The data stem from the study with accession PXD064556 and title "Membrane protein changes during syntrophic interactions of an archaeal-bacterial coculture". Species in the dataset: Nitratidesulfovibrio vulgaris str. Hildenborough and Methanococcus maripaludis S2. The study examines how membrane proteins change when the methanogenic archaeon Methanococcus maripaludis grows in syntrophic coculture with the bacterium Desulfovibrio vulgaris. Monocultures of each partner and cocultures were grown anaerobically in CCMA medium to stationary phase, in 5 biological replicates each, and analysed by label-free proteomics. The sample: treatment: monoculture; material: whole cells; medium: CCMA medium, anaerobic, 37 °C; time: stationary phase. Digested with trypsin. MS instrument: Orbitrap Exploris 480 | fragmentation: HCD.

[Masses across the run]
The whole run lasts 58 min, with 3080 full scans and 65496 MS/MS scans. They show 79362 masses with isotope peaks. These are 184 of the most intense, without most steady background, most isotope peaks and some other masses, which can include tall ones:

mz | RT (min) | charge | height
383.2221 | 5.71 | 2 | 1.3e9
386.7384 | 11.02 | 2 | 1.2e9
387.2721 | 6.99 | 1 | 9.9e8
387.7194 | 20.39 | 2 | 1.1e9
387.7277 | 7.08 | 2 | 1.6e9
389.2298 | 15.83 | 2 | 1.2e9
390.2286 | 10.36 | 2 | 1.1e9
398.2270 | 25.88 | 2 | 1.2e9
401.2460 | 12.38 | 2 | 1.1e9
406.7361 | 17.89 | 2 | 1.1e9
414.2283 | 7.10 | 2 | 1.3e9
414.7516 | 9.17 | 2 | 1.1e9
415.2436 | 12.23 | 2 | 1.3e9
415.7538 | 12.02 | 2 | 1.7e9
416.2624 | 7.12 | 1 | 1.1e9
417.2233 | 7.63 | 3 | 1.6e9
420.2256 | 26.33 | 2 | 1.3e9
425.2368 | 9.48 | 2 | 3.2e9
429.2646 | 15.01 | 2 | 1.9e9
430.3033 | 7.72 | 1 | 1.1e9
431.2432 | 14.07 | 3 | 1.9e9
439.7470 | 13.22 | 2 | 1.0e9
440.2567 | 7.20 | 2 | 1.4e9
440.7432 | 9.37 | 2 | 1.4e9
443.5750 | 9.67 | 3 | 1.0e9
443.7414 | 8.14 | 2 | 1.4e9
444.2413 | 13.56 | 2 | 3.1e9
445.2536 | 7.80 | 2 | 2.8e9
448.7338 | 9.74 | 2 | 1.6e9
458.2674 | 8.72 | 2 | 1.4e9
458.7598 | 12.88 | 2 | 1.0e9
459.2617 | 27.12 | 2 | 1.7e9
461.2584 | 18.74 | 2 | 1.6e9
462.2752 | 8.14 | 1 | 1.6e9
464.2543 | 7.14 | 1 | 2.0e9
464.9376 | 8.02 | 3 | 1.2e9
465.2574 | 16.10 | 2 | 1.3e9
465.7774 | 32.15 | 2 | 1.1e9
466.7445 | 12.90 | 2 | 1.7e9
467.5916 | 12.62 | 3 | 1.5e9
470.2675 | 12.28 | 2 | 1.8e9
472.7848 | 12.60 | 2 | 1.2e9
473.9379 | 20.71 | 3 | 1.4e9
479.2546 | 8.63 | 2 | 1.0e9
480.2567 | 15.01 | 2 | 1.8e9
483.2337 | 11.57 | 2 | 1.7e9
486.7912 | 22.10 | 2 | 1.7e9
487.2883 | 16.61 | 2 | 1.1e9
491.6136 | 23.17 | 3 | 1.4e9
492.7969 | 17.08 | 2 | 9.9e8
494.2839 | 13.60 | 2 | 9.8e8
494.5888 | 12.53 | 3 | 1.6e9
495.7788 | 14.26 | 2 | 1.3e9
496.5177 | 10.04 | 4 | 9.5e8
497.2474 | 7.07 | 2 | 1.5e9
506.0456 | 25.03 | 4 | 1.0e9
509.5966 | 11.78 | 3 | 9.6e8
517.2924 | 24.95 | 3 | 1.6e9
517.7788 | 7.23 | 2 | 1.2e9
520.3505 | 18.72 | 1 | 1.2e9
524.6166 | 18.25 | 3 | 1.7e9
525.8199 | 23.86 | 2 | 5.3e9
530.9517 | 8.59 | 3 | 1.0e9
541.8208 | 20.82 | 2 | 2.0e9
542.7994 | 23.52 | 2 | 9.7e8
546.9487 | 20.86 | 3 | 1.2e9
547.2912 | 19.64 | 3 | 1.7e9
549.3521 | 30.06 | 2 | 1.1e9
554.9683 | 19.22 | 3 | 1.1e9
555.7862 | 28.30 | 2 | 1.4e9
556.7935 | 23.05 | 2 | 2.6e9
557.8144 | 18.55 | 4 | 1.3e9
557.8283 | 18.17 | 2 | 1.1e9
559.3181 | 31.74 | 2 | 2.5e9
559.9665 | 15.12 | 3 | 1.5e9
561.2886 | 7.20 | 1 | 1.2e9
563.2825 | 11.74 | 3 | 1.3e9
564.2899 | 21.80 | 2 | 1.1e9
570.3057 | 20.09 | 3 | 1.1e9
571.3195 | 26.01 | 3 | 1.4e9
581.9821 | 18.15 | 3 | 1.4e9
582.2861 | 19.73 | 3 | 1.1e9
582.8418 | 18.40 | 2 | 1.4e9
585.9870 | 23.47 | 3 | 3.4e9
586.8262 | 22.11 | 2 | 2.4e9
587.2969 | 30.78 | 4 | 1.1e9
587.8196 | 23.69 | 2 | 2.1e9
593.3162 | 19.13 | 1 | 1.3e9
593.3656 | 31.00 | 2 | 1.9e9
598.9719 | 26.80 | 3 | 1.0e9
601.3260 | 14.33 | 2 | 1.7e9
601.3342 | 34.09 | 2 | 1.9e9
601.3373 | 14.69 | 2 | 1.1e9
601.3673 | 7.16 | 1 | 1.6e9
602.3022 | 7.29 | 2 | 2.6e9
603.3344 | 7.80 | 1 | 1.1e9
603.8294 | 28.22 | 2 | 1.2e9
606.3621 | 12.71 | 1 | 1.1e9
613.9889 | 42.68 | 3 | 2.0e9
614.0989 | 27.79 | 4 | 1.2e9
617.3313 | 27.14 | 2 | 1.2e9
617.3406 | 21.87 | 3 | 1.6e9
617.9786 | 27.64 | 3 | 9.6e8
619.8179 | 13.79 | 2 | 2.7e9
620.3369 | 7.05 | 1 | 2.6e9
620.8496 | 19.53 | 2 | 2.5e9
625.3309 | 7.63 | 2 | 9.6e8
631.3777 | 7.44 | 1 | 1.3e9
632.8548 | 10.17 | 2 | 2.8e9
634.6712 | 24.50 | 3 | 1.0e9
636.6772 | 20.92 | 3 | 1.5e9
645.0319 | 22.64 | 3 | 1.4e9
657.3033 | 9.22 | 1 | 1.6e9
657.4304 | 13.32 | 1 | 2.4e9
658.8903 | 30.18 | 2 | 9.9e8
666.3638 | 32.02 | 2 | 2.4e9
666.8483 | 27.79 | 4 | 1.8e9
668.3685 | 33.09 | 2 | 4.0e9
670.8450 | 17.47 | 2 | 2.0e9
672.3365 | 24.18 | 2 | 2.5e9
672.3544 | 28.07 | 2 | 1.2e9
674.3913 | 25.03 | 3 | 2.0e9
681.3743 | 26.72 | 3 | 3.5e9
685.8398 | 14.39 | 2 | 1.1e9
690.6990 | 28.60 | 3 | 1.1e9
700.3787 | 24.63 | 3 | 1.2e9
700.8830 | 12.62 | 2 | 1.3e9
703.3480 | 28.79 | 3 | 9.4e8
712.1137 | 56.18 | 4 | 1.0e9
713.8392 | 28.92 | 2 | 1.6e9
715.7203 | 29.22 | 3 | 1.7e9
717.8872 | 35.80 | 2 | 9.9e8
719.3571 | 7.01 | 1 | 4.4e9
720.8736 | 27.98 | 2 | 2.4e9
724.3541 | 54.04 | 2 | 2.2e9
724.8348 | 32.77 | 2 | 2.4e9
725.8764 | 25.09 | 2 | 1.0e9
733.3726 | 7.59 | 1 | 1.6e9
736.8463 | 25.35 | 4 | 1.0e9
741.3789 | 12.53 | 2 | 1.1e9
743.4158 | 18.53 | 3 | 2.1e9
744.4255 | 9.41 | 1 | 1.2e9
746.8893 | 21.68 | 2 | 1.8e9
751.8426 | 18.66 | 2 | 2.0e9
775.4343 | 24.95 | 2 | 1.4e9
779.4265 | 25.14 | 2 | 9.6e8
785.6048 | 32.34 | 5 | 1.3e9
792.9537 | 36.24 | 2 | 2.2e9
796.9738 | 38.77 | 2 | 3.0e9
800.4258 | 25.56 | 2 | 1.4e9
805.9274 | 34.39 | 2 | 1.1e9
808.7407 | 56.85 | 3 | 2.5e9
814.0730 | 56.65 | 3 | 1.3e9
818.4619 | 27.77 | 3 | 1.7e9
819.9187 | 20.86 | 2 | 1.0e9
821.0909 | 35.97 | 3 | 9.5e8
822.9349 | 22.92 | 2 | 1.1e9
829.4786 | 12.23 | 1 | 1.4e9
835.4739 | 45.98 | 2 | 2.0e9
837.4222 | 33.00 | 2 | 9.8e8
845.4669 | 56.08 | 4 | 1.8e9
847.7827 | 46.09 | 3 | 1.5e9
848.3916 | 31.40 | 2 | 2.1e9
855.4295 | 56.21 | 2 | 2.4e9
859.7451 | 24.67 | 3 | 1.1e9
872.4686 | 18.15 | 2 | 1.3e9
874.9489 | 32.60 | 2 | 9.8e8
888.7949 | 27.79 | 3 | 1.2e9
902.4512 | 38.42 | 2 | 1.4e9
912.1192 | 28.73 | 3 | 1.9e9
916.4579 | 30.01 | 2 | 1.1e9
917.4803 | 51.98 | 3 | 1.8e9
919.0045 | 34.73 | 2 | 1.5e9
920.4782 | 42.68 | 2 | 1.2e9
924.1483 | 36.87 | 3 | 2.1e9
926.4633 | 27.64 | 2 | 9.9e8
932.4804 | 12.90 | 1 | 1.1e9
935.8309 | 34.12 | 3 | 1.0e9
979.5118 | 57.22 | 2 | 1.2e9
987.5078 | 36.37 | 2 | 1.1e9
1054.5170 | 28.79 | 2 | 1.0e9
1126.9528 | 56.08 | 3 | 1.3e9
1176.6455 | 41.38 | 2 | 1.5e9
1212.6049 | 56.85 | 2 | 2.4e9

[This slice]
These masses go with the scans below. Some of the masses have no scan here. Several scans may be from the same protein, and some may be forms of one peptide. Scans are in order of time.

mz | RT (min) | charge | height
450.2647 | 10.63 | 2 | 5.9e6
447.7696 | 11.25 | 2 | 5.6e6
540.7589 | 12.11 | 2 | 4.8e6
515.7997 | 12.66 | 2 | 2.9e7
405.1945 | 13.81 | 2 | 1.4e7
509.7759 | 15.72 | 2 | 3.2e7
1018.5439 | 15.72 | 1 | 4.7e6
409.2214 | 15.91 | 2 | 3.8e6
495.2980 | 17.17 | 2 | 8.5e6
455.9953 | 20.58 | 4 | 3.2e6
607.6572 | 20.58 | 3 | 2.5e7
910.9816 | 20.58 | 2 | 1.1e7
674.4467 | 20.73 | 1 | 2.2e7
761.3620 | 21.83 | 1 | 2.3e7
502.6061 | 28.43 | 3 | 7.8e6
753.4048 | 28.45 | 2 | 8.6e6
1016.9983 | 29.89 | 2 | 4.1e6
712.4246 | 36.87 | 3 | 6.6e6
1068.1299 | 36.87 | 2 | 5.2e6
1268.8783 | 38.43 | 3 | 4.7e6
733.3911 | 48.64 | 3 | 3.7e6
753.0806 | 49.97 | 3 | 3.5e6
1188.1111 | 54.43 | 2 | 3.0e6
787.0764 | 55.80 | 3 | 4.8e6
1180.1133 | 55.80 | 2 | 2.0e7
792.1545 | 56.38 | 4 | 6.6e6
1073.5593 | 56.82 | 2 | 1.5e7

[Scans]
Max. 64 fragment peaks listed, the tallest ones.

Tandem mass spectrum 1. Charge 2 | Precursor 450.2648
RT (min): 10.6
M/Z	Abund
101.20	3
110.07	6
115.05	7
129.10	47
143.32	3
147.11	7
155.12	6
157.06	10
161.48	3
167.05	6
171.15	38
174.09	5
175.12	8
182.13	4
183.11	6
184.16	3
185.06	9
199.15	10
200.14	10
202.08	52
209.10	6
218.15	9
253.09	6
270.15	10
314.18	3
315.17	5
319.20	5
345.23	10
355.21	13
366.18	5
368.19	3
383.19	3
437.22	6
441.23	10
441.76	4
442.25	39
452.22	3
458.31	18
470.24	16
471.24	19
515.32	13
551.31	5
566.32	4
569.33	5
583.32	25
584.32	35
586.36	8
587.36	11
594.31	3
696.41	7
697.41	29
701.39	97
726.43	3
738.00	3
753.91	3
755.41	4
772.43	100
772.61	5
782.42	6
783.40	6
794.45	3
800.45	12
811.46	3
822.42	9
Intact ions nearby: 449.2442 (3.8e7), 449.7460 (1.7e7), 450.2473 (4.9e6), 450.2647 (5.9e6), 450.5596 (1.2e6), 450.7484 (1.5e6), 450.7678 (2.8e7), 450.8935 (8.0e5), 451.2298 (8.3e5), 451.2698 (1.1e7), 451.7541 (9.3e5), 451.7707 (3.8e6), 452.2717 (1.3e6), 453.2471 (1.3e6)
ID: VVDAPVTAK
Est. probability: 99%
Protein: Glycerol-1-phosphate dehydrogenase [NAD(P)+] (egsA, Q6M0P4)
Fragment matches:
129.10,y1-H2O+
147.11,y1+
171.15,a2+
199.15,b2+
200.14,y2-H2O+
218.15,y2+
314.18,b3+
319.20,y3+
383.19,internal VDAP
515.32,y5+
569.33,y6-NH3+
586.36,y6+
701.39,y7+
800.45,y8+

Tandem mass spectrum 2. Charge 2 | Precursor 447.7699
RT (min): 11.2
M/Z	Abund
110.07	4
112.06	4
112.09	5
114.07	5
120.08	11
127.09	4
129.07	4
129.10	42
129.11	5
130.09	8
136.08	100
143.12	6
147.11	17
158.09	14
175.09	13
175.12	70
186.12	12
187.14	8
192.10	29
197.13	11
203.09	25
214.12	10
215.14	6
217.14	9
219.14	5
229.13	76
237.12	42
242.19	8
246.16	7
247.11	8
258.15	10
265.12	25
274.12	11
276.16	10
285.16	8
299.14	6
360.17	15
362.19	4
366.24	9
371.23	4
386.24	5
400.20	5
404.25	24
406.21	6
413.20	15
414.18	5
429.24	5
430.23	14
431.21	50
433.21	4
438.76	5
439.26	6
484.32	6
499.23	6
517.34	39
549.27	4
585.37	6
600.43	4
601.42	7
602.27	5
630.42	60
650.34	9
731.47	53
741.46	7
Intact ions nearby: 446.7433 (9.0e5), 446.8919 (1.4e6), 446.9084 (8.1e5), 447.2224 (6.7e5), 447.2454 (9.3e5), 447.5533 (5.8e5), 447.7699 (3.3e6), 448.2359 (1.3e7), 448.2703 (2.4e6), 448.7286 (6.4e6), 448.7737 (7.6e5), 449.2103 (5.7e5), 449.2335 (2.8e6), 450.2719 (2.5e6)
ID: YTIIKEK
Est. probability: 99%
Protein: Glycerol-1-phosphate dehydrogenase [NAD(P)+] (egsA, Q6M0P4)
Fragment matches:
129.10,y1-H2O+
130.09,y1-NH3+
136.08,imm Y
147.11,y1+
187.14,internal TI-CO
197.13,internal TI-H2O
215.14,internal TI
237.12,a2+
242.19,internal IK
247.11,b2-H2O+
258.15,y2-H2O+
265.12,b2+
276.16,y2+
366.24,y6++
371.23,internal IKE
386.24,y3-H2O+
404.25,y3+
438.76,precursor-H2O++
439.26,precursor-NH3++
517.34,y4+
630.42,y5+
731.47,y6+

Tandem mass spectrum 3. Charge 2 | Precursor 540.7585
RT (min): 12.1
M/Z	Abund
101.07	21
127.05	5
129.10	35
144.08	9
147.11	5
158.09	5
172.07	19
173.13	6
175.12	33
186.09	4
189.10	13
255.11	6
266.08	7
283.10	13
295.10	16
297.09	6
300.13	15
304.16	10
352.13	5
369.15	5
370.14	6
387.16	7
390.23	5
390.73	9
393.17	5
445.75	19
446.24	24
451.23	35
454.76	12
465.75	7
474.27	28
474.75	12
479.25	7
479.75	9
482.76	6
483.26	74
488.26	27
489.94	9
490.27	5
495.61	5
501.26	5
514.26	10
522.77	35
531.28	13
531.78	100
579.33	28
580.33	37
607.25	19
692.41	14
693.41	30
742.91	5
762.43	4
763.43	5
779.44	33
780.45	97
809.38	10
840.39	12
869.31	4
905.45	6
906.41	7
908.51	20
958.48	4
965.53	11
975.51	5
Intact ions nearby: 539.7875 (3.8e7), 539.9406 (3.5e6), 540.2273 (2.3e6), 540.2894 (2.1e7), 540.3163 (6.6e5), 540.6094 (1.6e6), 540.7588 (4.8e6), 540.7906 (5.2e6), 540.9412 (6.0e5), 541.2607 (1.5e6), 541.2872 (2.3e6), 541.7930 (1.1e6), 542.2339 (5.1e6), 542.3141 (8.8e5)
ID: DRGYDIGER
Est. probability: 90%
Protein: Global nitrogen regulator NrpR (nrpR, Q6LZL7)
Fragment matches:
158.09,y1-NH3+
175.12,y1+
255.11,b2-NH3+
304.16,y2+
474.27,y4+
607.25,b5+
809.38,y7+
Likely interfering peptide: NGQSLKFER, charge 2, m/z 539.79; its peaks: b2+ 172.07, b3+ 300.13, b4+ 387.16, y3+ 451.23, y4+ 579.33, y5+ 692.41, y6+ 779.44

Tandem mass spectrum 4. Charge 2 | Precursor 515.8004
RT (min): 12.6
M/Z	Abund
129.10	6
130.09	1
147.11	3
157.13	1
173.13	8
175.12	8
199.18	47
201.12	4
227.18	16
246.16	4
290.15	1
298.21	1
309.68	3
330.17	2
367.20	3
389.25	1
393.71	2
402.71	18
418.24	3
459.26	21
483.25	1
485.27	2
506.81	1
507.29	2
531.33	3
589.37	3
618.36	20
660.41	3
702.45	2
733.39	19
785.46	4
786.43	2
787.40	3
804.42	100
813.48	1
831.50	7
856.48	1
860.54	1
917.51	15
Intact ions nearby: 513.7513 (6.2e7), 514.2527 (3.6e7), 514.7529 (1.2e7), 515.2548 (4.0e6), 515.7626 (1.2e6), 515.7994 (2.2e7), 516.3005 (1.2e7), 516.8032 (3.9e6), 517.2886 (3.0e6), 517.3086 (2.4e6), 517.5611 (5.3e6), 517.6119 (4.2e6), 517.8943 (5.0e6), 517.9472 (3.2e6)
ID: IIADSLKDR
Est. probability: 99%
Protein: Global nitrogen regulator NrpR (nrpR, Q6LZL7)
Fragment matches:
173.13,internal SL-CO
175.12,y1+
199.18,a2+
201.12,internal SL
227.18,b2+
290.15,y2+
298.21,b3+
309.68,y5++
367.20,y6++
393.71,y7-H2O++
402.71,y7++
418.24,y3+
459.26,y8++
507.29,precursor-NH3++
531.33,y4+
618.36,y5+
733.39,y6+
787.40,y7-NH3+
804.42,y7+
856.48,b8+
917.51,y8+

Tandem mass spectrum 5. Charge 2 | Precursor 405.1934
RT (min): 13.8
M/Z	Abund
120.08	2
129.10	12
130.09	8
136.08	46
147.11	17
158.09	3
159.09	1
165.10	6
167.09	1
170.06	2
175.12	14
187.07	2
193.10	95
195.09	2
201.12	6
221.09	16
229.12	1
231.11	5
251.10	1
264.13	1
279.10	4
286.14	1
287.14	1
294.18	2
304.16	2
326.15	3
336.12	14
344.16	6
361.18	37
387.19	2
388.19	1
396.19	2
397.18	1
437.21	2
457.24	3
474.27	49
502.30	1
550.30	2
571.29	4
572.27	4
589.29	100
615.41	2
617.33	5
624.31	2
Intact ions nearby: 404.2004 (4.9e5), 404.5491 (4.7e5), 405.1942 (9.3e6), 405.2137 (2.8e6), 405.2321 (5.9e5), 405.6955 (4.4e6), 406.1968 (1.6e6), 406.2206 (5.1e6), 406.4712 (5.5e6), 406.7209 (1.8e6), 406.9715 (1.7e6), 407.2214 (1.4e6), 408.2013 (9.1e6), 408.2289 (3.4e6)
Relative to scan 3, the neutral mass is about 271.13 Da lighter. Recurring here: that scan's y1+, y2+ and y4+. Shifted by that mass: scan 3's b5+ to 336.12 (b3+ here).
ID: GYDIGER
Est. probability: 99%
Protein: Global nitrogen regulator NrpR (nrpR, Q6LZL7)
Fragment matches:
136.08,imm Y
158.09,y1-NH3+
175.12,y1+
187.07,internal GE
193.10,a2+
201.12,internal DI-CO
221.09,b2+
229.12,internal DI
251.10,internal YD-CO
279.10,internal YD
286.14,y5-H2O++
287.14,y2-NH3+
304.16,y2+
336.12,b3+
344.16,y3-NH3+
361.18,y3+
396.19,precursor-H2O++
457.24,y4-NH3+
474.27,y4+
571.29,y5-H2O+
572.27,y5-NH3+
589.29,y5+

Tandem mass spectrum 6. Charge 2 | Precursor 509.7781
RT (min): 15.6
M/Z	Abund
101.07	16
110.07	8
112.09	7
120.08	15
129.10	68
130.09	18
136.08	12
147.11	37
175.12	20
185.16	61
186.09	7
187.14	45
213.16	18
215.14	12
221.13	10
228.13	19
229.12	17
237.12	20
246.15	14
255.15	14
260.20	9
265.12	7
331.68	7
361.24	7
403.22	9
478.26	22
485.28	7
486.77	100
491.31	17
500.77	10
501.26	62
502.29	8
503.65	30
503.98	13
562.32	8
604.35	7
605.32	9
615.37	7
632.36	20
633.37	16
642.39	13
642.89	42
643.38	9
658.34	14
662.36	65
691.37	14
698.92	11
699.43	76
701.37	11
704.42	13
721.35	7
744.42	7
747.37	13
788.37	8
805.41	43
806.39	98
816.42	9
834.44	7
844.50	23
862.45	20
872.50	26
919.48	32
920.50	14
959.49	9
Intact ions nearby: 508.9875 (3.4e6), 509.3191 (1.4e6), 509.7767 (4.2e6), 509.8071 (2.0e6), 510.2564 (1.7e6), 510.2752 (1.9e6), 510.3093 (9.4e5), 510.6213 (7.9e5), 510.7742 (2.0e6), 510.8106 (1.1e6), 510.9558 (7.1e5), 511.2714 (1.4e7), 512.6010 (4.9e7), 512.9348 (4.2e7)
ID: VLDENSLTK
Est. probability: 98%
Protein: Global nitrogen regulator NrpR (nrpR, Q6LZL7)
Fragment matches:
129.10,y1-H2O+
130.09,y1-NH3+
147.11,y1+
185.16,a2+
213.16,b2+
361.24,y3+
500.77,precursor-H2O++
501.26,precursor-NH3++
562.32,y5+
691.37,y6+
788.37,y7-H2O+
806.39,y7+
919.48,y8+

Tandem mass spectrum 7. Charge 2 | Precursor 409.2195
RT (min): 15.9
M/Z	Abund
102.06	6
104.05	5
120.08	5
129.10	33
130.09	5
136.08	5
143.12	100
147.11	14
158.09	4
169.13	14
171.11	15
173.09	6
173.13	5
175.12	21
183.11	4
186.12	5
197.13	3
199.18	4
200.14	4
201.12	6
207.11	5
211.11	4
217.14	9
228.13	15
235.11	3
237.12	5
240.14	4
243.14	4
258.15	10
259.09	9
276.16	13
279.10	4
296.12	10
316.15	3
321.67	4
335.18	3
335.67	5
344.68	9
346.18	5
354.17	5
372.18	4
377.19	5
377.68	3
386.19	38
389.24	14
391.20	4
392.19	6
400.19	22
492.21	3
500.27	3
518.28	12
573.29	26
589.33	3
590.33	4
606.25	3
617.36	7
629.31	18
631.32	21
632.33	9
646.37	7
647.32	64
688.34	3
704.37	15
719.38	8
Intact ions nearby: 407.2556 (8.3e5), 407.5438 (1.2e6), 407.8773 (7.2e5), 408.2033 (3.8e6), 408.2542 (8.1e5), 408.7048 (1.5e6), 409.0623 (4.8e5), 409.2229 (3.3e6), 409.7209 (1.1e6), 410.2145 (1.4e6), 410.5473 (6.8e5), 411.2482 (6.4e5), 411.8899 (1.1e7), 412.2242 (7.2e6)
ID: GIEELEK
Est. probability: 98%
Protein: Global nitrogen regulator NrpR (nrpR, Q6LZL7)
Fragment matches:
102.06,imm E
129.10,y1-H2O+
130.09,y1-NH3+
143.12,a2+
147.11,y1+
171.11,b2+
258.15,y2-H2O+
276.16,y2+
354.17,internal IEE-H2O
372.18,internal IEE
389.24,y3+
500.27,y4-H2O+
518.28,y4+
629.31,y5-H2O+
647.32,y5+

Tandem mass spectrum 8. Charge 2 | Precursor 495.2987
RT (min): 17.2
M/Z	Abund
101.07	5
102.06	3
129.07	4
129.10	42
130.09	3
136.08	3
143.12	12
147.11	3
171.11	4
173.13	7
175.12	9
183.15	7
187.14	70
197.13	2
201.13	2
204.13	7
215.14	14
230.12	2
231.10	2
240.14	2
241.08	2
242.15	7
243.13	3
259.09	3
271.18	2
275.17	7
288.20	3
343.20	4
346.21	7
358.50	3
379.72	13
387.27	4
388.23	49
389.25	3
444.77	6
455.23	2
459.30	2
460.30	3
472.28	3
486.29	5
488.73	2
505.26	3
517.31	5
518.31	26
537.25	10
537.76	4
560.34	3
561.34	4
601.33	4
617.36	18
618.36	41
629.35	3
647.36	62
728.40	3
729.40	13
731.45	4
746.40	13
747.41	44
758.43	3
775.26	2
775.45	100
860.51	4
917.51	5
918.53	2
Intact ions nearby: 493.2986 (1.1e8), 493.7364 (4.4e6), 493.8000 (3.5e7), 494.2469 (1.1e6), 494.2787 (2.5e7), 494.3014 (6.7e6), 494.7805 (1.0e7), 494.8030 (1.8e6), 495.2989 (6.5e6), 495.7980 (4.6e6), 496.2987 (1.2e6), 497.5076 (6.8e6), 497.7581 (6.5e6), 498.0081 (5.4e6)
ID: TIKEMVLR
Est. probability: 99%
Protein: Global nitrogen regulator NrpR (nrpR, Q6LZL7)
Fragment matches:
102.06,imm E
175.12,y1+
187.14,a2+
197.13,b2-H2O+
215.14,b2+
271.18,y2-NH3+
288.20,y2+
379.72,y6-NH3++
387.27,y3+
388.23,y6++
444.77,y7++
472.28,b4+
486.29,precursor-H2O++
518.31,y4+
629.35,y5-H2O+
647.36,y5+
758.43,y6-NH3+
775.45,y6+

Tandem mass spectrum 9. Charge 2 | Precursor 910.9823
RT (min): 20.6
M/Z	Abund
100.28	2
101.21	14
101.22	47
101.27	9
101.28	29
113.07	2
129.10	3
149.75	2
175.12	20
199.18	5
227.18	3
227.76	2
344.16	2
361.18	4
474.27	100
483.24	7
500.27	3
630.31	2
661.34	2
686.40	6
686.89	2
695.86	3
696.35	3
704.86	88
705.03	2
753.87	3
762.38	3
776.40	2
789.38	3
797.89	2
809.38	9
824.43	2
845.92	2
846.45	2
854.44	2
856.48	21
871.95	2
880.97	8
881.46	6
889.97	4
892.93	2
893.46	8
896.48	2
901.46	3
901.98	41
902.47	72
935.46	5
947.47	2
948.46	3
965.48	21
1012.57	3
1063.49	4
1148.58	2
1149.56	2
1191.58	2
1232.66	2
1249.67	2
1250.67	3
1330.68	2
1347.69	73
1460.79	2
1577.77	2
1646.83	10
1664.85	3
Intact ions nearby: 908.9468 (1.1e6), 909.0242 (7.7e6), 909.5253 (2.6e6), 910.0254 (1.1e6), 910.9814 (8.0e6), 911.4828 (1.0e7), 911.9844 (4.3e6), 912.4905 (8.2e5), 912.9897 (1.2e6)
Relative to scan 3, this peptide measures about 740.45 Da heavier. Shared peaks include that scan's y1+, y4+ and y7+. Shifted by that mass: that scan's b5+ to 1347.69 (b12+ here).
ID: IIADSLKDRGYDIGER
Est. probability: 99%
Protein: Global nitrogen regulator NrpR (nrpR, Q6LZL7)
Fragment matches:
175.12,y1+
199.18,a2+
227.18,b2+
344.16,y3-NH3+
361.18,y3+
474.27,y4+
483.24,y8++
500.27,b5+
661.34,y11++
695.86,y12-H2O++
696.35,y12-NH3++
704.86,y12++
753.87,y13-NH3++
762.38,y13++
789.38,y14-NH3++
797.89,y14++
809.38,y7+
845.92,y15-NH3++
854.44,y15++
856.48,b8+
901.98,precursor-H2O++
902.47,precursor-NH3++
947.47,y8-H2O+
948.46,y8-NH3+
965.48,y8+
1012.57,b9+
1063.49,y9-NH3+
1191.58,y10-NH3+
1232.66,b11+
1330.68,b12-NH3+
1347.69,b12+
1577.77,y14-NH3+
1646.83,b15+

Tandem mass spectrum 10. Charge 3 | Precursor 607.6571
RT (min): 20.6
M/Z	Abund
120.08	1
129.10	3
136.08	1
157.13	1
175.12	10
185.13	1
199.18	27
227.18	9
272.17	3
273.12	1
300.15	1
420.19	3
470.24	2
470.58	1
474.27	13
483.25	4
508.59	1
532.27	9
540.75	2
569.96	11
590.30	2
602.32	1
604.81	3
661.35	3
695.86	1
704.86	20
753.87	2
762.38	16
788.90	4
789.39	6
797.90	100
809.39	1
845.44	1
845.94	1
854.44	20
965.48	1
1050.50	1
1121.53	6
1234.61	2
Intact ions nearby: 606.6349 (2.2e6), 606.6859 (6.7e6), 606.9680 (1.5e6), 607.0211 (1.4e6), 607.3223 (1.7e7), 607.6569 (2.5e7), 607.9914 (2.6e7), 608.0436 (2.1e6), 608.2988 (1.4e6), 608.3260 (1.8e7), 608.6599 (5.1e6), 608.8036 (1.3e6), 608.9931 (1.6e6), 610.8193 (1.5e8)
The same neutral mass as scan 9, at another charge and at about the same time. Shared peaks include scan 9's y7+, y8+, y8++, y11++, y12++, y13++, y14++ and y15++.
ID: IIADSLKDRGYDIGER
Est. probability: 99%
Protein: Global nitrogen regulator NrpR (nrpR, Q6LZL7)
Fragment matches:
136.08,imm Y
157.13,internal IA-CO
175.12,y1+
185.13,internal IA
199.18,a2+
227.18,b2+
300.15,internal IAD
474.27,y4+
483.25,y8++
508.59,y13+++
532.27,y14+++
540.75,y9++
569.96,y15+++
604.81,y10++
661.35,y11++
695.86,y12-H2O++
704.86,y12++
753.87,y13-NH3++
762.38,y13++
788.90,y14-H2O++
789.39,y14-NH3++
797.90,y14++
809.39,y7+
845.44,y15-H2O++
845.94,y15-H2O++ iso1
854.44,y15++
965.48,y8+

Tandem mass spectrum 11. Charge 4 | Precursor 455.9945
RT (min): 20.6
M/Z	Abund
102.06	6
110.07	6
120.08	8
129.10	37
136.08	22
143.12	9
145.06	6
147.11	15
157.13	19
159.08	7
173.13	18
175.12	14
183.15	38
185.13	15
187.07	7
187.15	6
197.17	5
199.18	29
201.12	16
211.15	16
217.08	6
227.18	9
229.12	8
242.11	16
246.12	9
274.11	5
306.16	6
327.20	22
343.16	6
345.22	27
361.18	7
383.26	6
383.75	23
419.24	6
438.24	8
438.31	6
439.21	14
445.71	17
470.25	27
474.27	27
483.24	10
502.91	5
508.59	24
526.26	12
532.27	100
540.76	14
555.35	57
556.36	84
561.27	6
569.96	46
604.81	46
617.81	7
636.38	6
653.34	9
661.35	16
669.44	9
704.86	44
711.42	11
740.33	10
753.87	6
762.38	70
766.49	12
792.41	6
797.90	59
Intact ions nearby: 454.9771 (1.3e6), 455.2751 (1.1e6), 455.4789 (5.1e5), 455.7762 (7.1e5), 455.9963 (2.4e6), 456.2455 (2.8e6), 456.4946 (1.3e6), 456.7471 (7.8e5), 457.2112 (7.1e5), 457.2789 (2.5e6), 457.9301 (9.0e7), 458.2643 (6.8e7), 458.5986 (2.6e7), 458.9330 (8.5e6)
Same neutral mass as scan 10, in a different charge state and at about the same time. The peaks in common include that scan's y10++, y11++, y12++, y13++, y13+++, y14++, y14+++ and y15+++.
ID: IIADSLKDRGYDIGER
Est. probability: 99%
Protein: Global nitrogen regulator NrpR (nrpR, Q6LZL7)
Fragment matches:
102.06,imm E
136.08,imm Y
157.13,internal IA-CO
159.08,internal AD-CO
173.13,internal SL-CO
175.12,y1+
185.13,internal IA
187.07,internal AD
199.18,a2+
201.12,internal SL
227.18,b2+
229.12,internal DI
361.18,y3+
470.25,y12+++
474.27,y4+
483.24,y8++
508.59,y13+++
532.27,y14+++
540.76,y9++
569.96,y15+++
604.81,y10++
661.35,y11++
704.86,y12++
753.87,y13-NH3++
762.38,y13++
797.90,y14++

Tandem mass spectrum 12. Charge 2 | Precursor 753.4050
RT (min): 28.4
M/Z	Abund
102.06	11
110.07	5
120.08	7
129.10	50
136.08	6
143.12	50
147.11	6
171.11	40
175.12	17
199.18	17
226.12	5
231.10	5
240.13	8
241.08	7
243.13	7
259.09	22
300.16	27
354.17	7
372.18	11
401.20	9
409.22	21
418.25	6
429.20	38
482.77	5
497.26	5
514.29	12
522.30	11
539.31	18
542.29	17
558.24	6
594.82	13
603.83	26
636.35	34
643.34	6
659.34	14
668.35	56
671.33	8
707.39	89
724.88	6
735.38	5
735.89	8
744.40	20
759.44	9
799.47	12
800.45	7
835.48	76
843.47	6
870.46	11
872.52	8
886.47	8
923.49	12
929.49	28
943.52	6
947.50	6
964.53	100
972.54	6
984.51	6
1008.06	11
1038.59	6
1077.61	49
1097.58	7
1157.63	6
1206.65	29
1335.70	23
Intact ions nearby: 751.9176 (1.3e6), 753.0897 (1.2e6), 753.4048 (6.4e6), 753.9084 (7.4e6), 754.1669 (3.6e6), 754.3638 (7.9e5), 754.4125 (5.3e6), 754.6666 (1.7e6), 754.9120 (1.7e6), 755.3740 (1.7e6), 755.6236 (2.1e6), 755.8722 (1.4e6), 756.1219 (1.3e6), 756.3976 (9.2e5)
Relative to scan 7, this peptide measures about 688.37 Da heavier. The peaks in common include that scan's b2+. Moved by the same mass: that scan's y1+ to 835.48 (y7+ here), y2+ to 964.53 (y8+ here), y3+ to 1077.61 (y9+ here), y4+ to 1206.65 (y10+ here), y5+ to 1335.70 (y11+ here).
ID: GIEELEKANISFR
Est. probability: 99%
Protein: Global nitrogen regulator NrpR (nrpR, Q6LZL7)
Fragment matches:
102.06,imm E
120.08,imm F
143.12,a2+
171.11,b2+
175.12,y1+
231.10,internal EE-CO
241.08,internal EE-H2O
243.13,internal IE
259.09,internal EE
300.16,b3+
354.17,internal IEE-H2O
372.18,internal IEE
401.20,a4+
409.22,y3+
418.25,y7++
429.20,b4+
482.77,y8++
514.29,a5+
522.30,y4+
539.31,y9++
542.29,b5+
594.82,y10-H2O++
603.83,y10++
636.35,y5+
659.34,y11-H2O++
668.35,y11++
671.33,b6+
707.39,y6+
744.40,precursor-H2O++
835.48,y7+
870.46,b8+
947.50,y8-NH3+
964.53,y8+
984.51,b9+
1077.61,y9+
1097.58,b10+
1206.65,y10+
1335.70,y11+

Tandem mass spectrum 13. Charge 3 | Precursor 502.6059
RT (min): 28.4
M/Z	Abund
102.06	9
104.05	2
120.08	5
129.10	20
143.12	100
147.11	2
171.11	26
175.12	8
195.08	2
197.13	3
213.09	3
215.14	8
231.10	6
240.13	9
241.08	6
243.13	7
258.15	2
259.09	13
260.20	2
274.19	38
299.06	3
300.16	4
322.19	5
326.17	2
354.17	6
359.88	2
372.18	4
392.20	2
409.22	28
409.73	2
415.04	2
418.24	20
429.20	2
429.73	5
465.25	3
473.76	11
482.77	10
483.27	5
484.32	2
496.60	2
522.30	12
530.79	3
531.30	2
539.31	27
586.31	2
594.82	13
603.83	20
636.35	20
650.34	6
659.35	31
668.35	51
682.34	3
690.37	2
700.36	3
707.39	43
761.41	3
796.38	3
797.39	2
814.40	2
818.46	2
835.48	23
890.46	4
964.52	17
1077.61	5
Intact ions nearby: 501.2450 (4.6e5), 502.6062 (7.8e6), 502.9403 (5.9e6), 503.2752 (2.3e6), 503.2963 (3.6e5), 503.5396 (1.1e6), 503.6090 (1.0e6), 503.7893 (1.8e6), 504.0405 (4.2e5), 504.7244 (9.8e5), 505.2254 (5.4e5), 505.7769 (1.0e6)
The same neutral mass as scan 12, in a different charge state and at about the same time. Shared peaks include that scan's y7+, y7++, y8+, y8++, y9+, y9++, y10++ and y11++.
ID: GIEELEKANISFR
Est. probability: 99%
Protein: Global nitrogen regulator NrpR (nrpR, Q6LZL7)
Fragment matches:
102.06,imm E
120.08,imm F
143.12,a2+
171.11,b2+
175.12,y1+
215.14,internal IE-CO
231.10,internal EE-CO
240.13,internal EK-H2O
241.08,internal EE-H2O
243.13,internal IE
258.15,internal EK
259.09,internal EE
300.16,b3+
322.19,y2+
354.17,internal IEE-H2O
372.18,internal IEE
392.20,y3-NH3+
409.22,y3+
409.73,y7-NH3++
418.24,y7++
429.20,b4+
473.76,y8-H2O++
482.77,y8++
496.60,precursor-H2O+++
522.30,y4+
530.79,y9-NH3++
539.31,y9++
594.82,y10-H2O++
603.83,y10++
636.35,y5+
659.35,y11-H2O++
668.35,y11++
707.39,y6+
818.46,y7-NH3+
835.48,y7+
964.52,y8+
1077.61,y9+

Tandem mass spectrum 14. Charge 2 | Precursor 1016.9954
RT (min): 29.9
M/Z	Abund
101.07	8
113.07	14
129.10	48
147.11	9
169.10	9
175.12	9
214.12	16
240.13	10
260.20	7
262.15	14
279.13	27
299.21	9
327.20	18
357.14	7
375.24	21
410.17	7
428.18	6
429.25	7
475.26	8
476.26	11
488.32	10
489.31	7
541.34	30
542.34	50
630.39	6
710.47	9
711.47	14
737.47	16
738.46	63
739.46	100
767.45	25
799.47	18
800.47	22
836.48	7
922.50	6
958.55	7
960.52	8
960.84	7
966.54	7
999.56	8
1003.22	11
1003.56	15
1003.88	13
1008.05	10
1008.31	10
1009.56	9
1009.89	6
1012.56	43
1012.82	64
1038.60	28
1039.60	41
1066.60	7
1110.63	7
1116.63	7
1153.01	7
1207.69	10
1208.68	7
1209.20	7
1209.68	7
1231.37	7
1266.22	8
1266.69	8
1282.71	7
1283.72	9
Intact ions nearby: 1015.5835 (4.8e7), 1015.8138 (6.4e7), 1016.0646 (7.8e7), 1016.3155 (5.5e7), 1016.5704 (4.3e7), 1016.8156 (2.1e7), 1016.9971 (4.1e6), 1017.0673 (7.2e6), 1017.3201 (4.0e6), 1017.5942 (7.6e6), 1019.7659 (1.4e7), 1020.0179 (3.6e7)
ID: no reliable match

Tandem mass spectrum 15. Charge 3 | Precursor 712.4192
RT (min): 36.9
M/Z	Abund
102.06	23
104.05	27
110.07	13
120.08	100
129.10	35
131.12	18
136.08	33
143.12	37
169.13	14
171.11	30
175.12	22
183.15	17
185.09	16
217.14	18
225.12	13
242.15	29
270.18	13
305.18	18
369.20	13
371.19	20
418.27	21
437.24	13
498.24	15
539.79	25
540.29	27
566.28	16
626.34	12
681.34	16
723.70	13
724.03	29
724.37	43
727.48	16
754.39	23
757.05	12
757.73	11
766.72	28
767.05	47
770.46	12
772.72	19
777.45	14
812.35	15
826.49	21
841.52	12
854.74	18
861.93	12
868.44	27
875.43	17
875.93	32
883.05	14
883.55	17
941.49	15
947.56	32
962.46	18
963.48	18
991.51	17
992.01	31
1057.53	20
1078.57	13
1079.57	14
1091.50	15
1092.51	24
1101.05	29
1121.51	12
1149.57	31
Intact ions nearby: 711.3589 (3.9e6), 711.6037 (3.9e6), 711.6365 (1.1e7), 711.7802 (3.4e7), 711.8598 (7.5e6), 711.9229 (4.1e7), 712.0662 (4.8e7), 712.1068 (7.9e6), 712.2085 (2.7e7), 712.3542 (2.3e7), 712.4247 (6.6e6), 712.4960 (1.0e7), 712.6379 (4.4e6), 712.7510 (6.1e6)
ID: IQEILDNLNLKNPLVITGK
Est. probability: 90%
Protein: Glycerol-1-phosphate dehydrogenase [NAD(P)+] (egsA, Q6M0P4)
Fragment matches:
102.06,imm E
129.10,y1-H2O+
225.12,b2-NH3+
242.15,b2+
305.18,y3+
371.19,b3+
418.27,y4+
727.48,y7+
826.49,y15++
841.52,y8+
883.05,y16++
883.55,y16++ iso1
947.56,y17++

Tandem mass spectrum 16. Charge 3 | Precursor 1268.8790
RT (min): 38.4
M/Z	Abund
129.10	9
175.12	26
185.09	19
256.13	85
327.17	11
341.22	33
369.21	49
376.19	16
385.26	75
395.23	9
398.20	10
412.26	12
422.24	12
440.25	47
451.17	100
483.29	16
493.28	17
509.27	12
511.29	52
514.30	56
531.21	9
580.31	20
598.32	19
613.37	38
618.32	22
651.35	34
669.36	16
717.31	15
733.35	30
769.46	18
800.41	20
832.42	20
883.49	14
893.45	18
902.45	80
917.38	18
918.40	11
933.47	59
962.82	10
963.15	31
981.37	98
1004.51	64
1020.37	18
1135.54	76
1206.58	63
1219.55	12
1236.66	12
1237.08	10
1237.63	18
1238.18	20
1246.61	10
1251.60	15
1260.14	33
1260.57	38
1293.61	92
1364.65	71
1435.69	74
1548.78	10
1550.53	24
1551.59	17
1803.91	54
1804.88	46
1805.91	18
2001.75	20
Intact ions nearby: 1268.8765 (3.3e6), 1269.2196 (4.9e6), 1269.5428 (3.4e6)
ID: no peptide assigned

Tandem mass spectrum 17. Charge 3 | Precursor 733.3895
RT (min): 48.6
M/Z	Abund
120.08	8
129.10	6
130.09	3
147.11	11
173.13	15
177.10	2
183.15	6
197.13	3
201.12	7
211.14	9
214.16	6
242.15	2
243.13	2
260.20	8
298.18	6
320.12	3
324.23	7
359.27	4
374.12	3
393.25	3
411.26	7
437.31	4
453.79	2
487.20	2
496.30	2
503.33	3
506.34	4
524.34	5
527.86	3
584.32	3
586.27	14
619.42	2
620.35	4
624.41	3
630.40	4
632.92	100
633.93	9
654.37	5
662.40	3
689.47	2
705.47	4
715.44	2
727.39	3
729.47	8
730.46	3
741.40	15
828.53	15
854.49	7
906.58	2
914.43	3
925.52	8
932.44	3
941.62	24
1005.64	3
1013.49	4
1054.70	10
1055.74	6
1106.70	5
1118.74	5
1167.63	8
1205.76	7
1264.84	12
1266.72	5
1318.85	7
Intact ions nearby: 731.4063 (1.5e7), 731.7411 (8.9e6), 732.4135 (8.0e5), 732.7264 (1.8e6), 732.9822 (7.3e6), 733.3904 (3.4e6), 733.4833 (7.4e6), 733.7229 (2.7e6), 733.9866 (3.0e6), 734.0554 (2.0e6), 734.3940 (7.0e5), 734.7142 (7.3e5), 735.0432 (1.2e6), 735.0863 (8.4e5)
ID: QLGFDEEIVIEALSSAHALR
Est. probability: 45%
Other possibilities: QIGFDEEIVIEALSSAHALR - 45%
These differ only by I and L, which have the same mass.
Protein: Glycerol-1-phosphate dehydrogenase [NAD(P)+] (egsA, Q6M0P4)
Fragment matches, taking the likeliest candidate:
120.08,imm F
214.16,a2+
242.15,b2+
496.30,y4+
654.37,y6+
727.39,precursor-H2O+++
741.40,y7+
854.49,y8+
914.43,b8-H2O+
925.52,y9+
932.44,b8+
1013.49,b9-H2O+
1266.72,y12+
Likely interfering peptide: SLPLLLVVRDVLK, charge 2, m/z 732.98; its peaks: y1+ 147.11, b2+ 201.12, y2+ 260.20, b3+ 298.18, b4+ 411.26, b5+ 524.34, y5+ 630.40, y7+ 828.53, y8+ 941.62, y9+ 1054.70, b10+ 1106.70, b11+ 1205.76, y11+ 1264.84, b12+ 1318.85

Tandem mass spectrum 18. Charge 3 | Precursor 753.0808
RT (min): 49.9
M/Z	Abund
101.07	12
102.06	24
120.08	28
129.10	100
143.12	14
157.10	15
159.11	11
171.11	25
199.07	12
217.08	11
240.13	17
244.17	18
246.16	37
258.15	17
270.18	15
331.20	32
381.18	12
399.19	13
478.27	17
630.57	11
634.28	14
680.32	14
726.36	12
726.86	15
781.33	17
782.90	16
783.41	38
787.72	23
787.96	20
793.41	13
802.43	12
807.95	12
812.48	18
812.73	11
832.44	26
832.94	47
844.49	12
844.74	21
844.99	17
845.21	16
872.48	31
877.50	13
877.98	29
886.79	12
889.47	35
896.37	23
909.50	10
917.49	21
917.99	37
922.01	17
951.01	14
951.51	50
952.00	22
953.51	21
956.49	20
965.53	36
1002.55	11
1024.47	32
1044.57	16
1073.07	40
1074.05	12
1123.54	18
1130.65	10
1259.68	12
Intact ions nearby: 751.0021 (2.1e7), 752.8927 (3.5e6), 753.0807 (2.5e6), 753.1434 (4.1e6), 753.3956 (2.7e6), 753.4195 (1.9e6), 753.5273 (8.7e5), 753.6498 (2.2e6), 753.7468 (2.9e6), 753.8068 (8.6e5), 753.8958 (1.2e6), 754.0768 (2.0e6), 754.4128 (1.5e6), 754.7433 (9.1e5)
ID: IGSVFSQVIEKLYLSDFPSK
Est. probability: 90%
Protein: Global nitrogen regulator NrpR (nrpR, Q6LZL7)
Fragment matches:
101.07,imm Q
102.06,imm E
120.08,imm F
129.10,y1-H2O+
143.12,a2+
157.10,y3-H2O++
171.11,b2+
240.13,b3-H2O+
258.15,b3+
331.20,y3+
478.27,y4+
680.32,y6+
793.41,y7+
951.01,y16++
956.49,y8+

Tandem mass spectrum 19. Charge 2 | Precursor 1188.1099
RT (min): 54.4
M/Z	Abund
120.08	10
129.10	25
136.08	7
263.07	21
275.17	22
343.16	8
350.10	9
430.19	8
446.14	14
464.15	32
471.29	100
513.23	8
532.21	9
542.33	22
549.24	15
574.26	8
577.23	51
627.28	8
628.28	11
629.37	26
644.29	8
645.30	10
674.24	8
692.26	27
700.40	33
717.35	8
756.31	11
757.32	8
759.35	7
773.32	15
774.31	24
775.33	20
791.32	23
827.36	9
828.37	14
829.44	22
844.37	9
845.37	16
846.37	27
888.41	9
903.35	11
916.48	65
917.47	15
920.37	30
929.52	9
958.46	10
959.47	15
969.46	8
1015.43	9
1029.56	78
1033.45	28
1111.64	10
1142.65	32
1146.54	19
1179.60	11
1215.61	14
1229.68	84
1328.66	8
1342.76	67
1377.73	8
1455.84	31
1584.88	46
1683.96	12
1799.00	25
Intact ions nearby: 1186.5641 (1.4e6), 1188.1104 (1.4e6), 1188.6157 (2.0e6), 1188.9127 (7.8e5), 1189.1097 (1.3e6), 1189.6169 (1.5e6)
ID: M[Oxidation]DSNIDVEILSILSEASAPVGAK
Est. probability: 99%
Protein: Global nitrogen regulator NrpR (nrpR, Q6LZL7)
Fragment matches:
129.10,y1-H2O+
263.07,b2+
275.17,y3+
343.16,internal NID
350.10,b3+
430.19,internal DSNI
446.14,b4-H2O+
464.15,b4+
471.29,y5+
513.23,b5-CH4SO+
542.33,y6+
549.24,a5+
577.23,b5+
629.37,y7+
674.24,b6-H2O+
692.26,b6+
700.40,y8+
773.32,b7-H2O+
791.32,b7+
829.44,y9+
903.35,b8-NH3+
916.48,y10+
920.37,b8+
1015.43,b9-H2O+
1029.56,y11+
1033.45,b9+
1142.65,y12+
1146.54,b10+
1179.60,precursor-NH3++
1229.68,y13+
1328.66,b12-H2O+
1342.76,y14+
1455.84,y15+
1584.88,y16+
1683.96,y17+
1799.00,y18+

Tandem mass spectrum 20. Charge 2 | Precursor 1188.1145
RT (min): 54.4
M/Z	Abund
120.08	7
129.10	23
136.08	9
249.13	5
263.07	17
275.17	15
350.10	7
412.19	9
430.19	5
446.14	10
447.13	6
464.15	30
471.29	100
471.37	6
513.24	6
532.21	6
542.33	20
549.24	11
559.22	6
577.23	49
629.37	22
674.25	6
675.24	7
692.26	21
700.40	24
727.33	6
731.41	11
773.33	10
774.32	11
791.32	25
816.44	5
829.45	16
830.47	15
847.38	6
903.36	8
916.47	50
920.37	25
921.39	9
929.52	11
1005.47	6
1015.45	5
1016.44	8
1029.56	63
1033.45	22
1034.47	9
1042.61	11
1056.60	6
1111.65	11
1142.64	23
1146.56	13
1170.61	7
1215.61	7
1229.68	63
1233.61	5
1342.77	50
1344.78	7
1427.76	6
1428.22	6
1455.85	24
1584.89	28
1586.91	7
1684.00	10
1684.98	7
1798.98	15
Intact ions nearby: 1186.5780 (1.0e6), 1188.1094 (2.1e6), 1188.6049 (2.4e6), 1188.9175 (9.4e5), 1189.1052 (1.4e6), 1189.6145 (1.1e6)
The same precursor as scan 19 and at about the same time. Recurring here: scan 19's y10+, y11+, y12+, y13+, y14+, y15+, y16+ and y18+.
ID: M[Oxidation]DSNIDVEILSILSEASAPVGAK
Est. probability: 99%
Protein: Global nitrogen regulator NrpR (nrpR, Q6LZL7)
Fragment matches:
129.10,y1-H2O+
263.07,b2+
275.17,y3+
350.10,b3+
430.19,internal DSNI
446.14,b4-H2O+
464.15,b4+
471.29,y5+
542.33,y6+
549.24,a5+
559.22,b5-H2O+
577.23,b5+
629.37,y7+
674.25,b6-H2O+
675.24,b6-NH3+
692.26,b6+
700.40,y8+
791.32,b7+
916.47,y10+
920.37,b8+
1015.45,b9-H2O+
1029.56,y11+
1033.45,b9+
1142.64,y12+
1229.68,y13+
1342.77,y14+
1455.85,y15+
1584.89,y16+
1798.98,y18+

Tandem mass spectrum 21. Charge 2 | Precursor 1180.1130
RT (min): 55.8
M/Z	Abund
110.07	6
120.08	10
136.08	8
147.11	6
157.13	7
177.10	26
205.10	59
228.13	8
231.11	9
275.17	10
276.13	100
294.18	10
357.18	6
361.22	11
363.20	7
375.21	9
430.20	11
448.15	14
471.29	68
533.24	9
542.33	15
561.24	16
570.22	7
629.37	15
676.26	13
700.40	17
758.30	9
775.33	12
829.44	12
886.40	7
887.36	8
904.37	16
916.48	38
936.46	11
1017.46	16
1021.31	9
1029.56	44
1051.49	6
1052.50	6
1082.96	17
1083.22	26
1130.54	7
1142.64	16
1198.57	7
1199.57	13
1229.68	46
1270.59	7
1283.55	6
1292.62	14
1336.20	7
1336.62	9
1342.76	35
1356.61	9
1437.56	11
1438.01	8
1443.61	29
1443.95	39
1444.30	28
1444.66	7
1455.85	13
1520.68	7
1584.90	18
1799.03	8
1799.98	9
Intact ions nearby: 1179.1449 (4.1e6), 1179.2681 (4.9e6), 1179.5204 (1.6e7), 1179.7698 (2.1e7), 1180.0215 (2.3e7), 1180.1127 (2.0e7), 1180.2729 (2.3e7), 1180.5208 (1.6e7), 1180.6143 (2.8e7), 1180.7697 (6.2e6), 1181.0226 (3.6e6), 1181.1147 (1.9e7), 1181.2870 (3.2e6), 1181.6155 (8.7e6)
Against scan 19, the neutral mass is about 15.99 Da lighter. The peaks in common include scan 19's y9+, y10+, y11+, y12+, y13+, y14+, y15+ and y16+. Moved by the same mass: that scan's b4+ to 448.15, b5+ to 561.24, b6+ to 676.26, b7+ to 775.33, b8+ to 904.37.
ID: MDSNIDVEILSILSEASAPVGAK
Est. probability: 99%
Protein: Global nitrogen regulator NrpR (nrpR, Q6LZL7)
Fragment matches:
147.11,y1+
228.13,internal NI
275.17,y3+
448.15,b4+
471.29,y5+
533.24,a5+
542.33,y6+
561.24,b5+
629.37,y7+
676.26,b6+
700.40,y8+
758.30,b7-NH3+
775.33,b7+
829.44,y9+
887.36,b8-NH3+
904.37,b8+
916.48,y10+
1017.46,b9+
1029.56,y11+
1130.54,b10+
1142.64,y12+
1199.57,b11-H2O+
1229.68,y13+
1342.76,y14+
1455.85,y15+
1584.90,y16+

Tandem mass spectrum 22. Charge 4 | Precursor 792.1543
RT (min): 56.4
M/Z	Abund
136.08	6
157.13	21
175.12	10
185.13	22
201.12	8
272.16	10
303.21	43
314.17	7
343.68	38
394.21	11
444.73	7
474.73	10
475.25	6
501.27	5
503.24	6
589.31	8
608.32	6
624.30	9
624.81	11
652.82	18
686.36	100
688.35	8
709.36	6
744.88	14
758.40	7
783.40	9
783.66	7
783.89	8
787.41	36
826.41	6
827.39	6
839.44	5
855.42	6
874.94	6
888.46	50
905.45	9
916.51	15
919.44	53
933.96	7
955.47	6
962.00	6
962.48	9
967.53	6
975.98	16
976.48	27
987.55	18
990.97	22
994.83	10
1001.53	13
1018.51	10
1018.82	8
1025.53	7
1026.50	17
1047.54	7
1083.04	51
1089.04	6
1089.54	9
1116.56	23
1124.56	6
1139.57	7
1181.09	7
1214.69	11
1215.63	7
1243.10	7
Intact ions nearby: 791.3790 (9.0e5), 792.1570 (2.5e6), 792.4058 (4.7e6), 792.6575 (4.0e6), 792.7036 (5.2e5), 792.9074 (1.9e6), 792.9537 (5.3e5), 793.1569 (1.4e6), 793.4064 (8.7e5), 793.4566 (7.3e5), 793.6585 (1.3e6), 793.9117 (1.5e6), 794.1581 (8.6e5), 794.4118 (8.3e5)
ID: unassigned

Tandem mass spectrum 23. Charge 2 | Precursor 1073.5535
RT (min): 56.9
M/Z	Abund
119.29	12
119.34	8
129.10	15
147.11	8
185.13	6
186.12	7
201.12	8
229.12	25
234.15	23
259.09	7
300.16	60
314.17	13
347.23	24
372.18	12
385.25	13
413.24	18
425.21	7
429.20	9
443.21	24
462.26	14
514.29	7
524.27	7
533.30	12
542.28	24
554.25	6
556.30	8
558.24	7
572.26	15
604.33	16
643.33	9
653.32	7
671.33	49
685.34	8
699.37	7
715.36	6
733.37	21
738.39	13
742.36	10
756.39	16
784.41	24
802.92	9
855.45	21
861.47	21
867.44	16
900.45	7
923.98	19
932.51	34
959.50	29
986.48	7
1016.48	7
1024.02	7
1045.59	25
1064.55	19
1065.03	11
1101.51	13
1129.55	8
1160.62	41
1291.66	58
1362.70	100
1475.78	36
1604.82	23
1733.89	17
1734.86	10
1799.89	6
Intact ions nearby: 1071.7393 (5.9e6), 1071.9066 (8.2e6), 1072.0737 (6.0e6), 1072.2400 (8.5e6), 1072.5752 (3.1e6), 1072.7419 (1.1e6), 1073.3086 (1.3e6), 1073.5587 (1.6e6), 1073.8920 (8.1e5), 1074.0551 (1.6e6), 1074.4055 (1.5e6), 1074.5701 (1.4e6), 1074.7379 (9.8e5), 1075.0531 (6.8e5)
ID: unknown

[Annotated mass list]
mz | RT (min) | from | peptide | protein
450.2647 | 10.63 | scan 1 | VVDAPVTAK | egsA
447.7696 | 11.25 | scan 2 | YTIIKEK | egsA
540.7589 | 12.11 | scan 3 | DRGYDIGER | nrpR
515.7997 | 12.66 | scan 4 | IIADSLKDR | nrpR
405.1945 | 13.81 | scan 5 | GYDIGER | nrpR
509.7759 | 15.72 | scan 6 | VLDENSLTK | nrpR
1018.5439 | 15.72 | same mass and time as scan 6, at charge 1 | VLDENSLTK | nrpR
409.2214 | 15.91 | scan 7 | GIEELEK | nrpR
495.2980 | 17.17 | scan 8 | TIKEMVLR | nrpR
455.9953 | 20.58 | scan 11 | IIADSLKDRGYDIGER | nrpR
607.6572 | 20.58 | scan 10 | IIADSLKDRGYDIGER | nrpR
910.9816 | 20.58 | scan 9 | IIADSLKDRGYDIGER | nrpR
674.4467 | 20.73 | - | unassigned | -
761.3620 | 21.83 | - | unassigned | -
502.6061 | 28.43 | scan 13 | GIEELEKANISFR | nrpR
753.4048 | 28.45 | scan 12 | GIEELEKANISFR | nrpR
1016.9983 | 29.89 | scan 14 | unassigned | -
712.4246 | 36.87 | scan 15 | IQEILDNLNLKNPLVITGK | egsA
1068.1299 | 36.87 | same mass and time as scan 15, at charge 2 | IQEILDNLNLKNPLVITGK | egsA
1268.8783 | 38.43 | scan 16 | unassigned | -
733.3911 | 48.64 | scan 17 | QLGFDEEIVIEALSSAHALR (I or L uncertain) | egsA
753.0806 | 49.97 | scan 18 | IGSVFSQVIEKLYLSDFPSK | nrpR
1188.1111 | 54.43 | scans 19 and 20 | M[Oxidation]DSNIDVEILSILSEASAPVGAK | nrpR
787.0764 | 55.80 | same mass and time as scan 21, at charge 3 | MDSNIDVEILSILSEASAPVGAK | nrpR
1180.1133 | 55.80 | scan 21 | MDSNIDVEILSILSEASAPVGAK | nrpR
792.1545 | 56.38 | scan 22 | unassigned | -
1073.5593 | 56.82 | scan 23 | unassigned | -

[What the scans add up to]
- Scans 1, 2, 15 and 17: 4 peptides of Glycerol-1-phosphate dehydrogenase [NAD(P)+] (egsA, Q6M0P4). These scans cover residues 7-13, 18-36 and 281-309 of its 334 residues.
- Scans 3, 4, 5, 6, 7, 8, 9, 10, 11, 12, 13, 18, 19, 20 and 21: 10 peptides of Global nitrogen regulator NrpR (nrpR, Q6LZL7). These scans cover residues 1-39, 47-55, 68-100 and 114-121 of its 536 residues.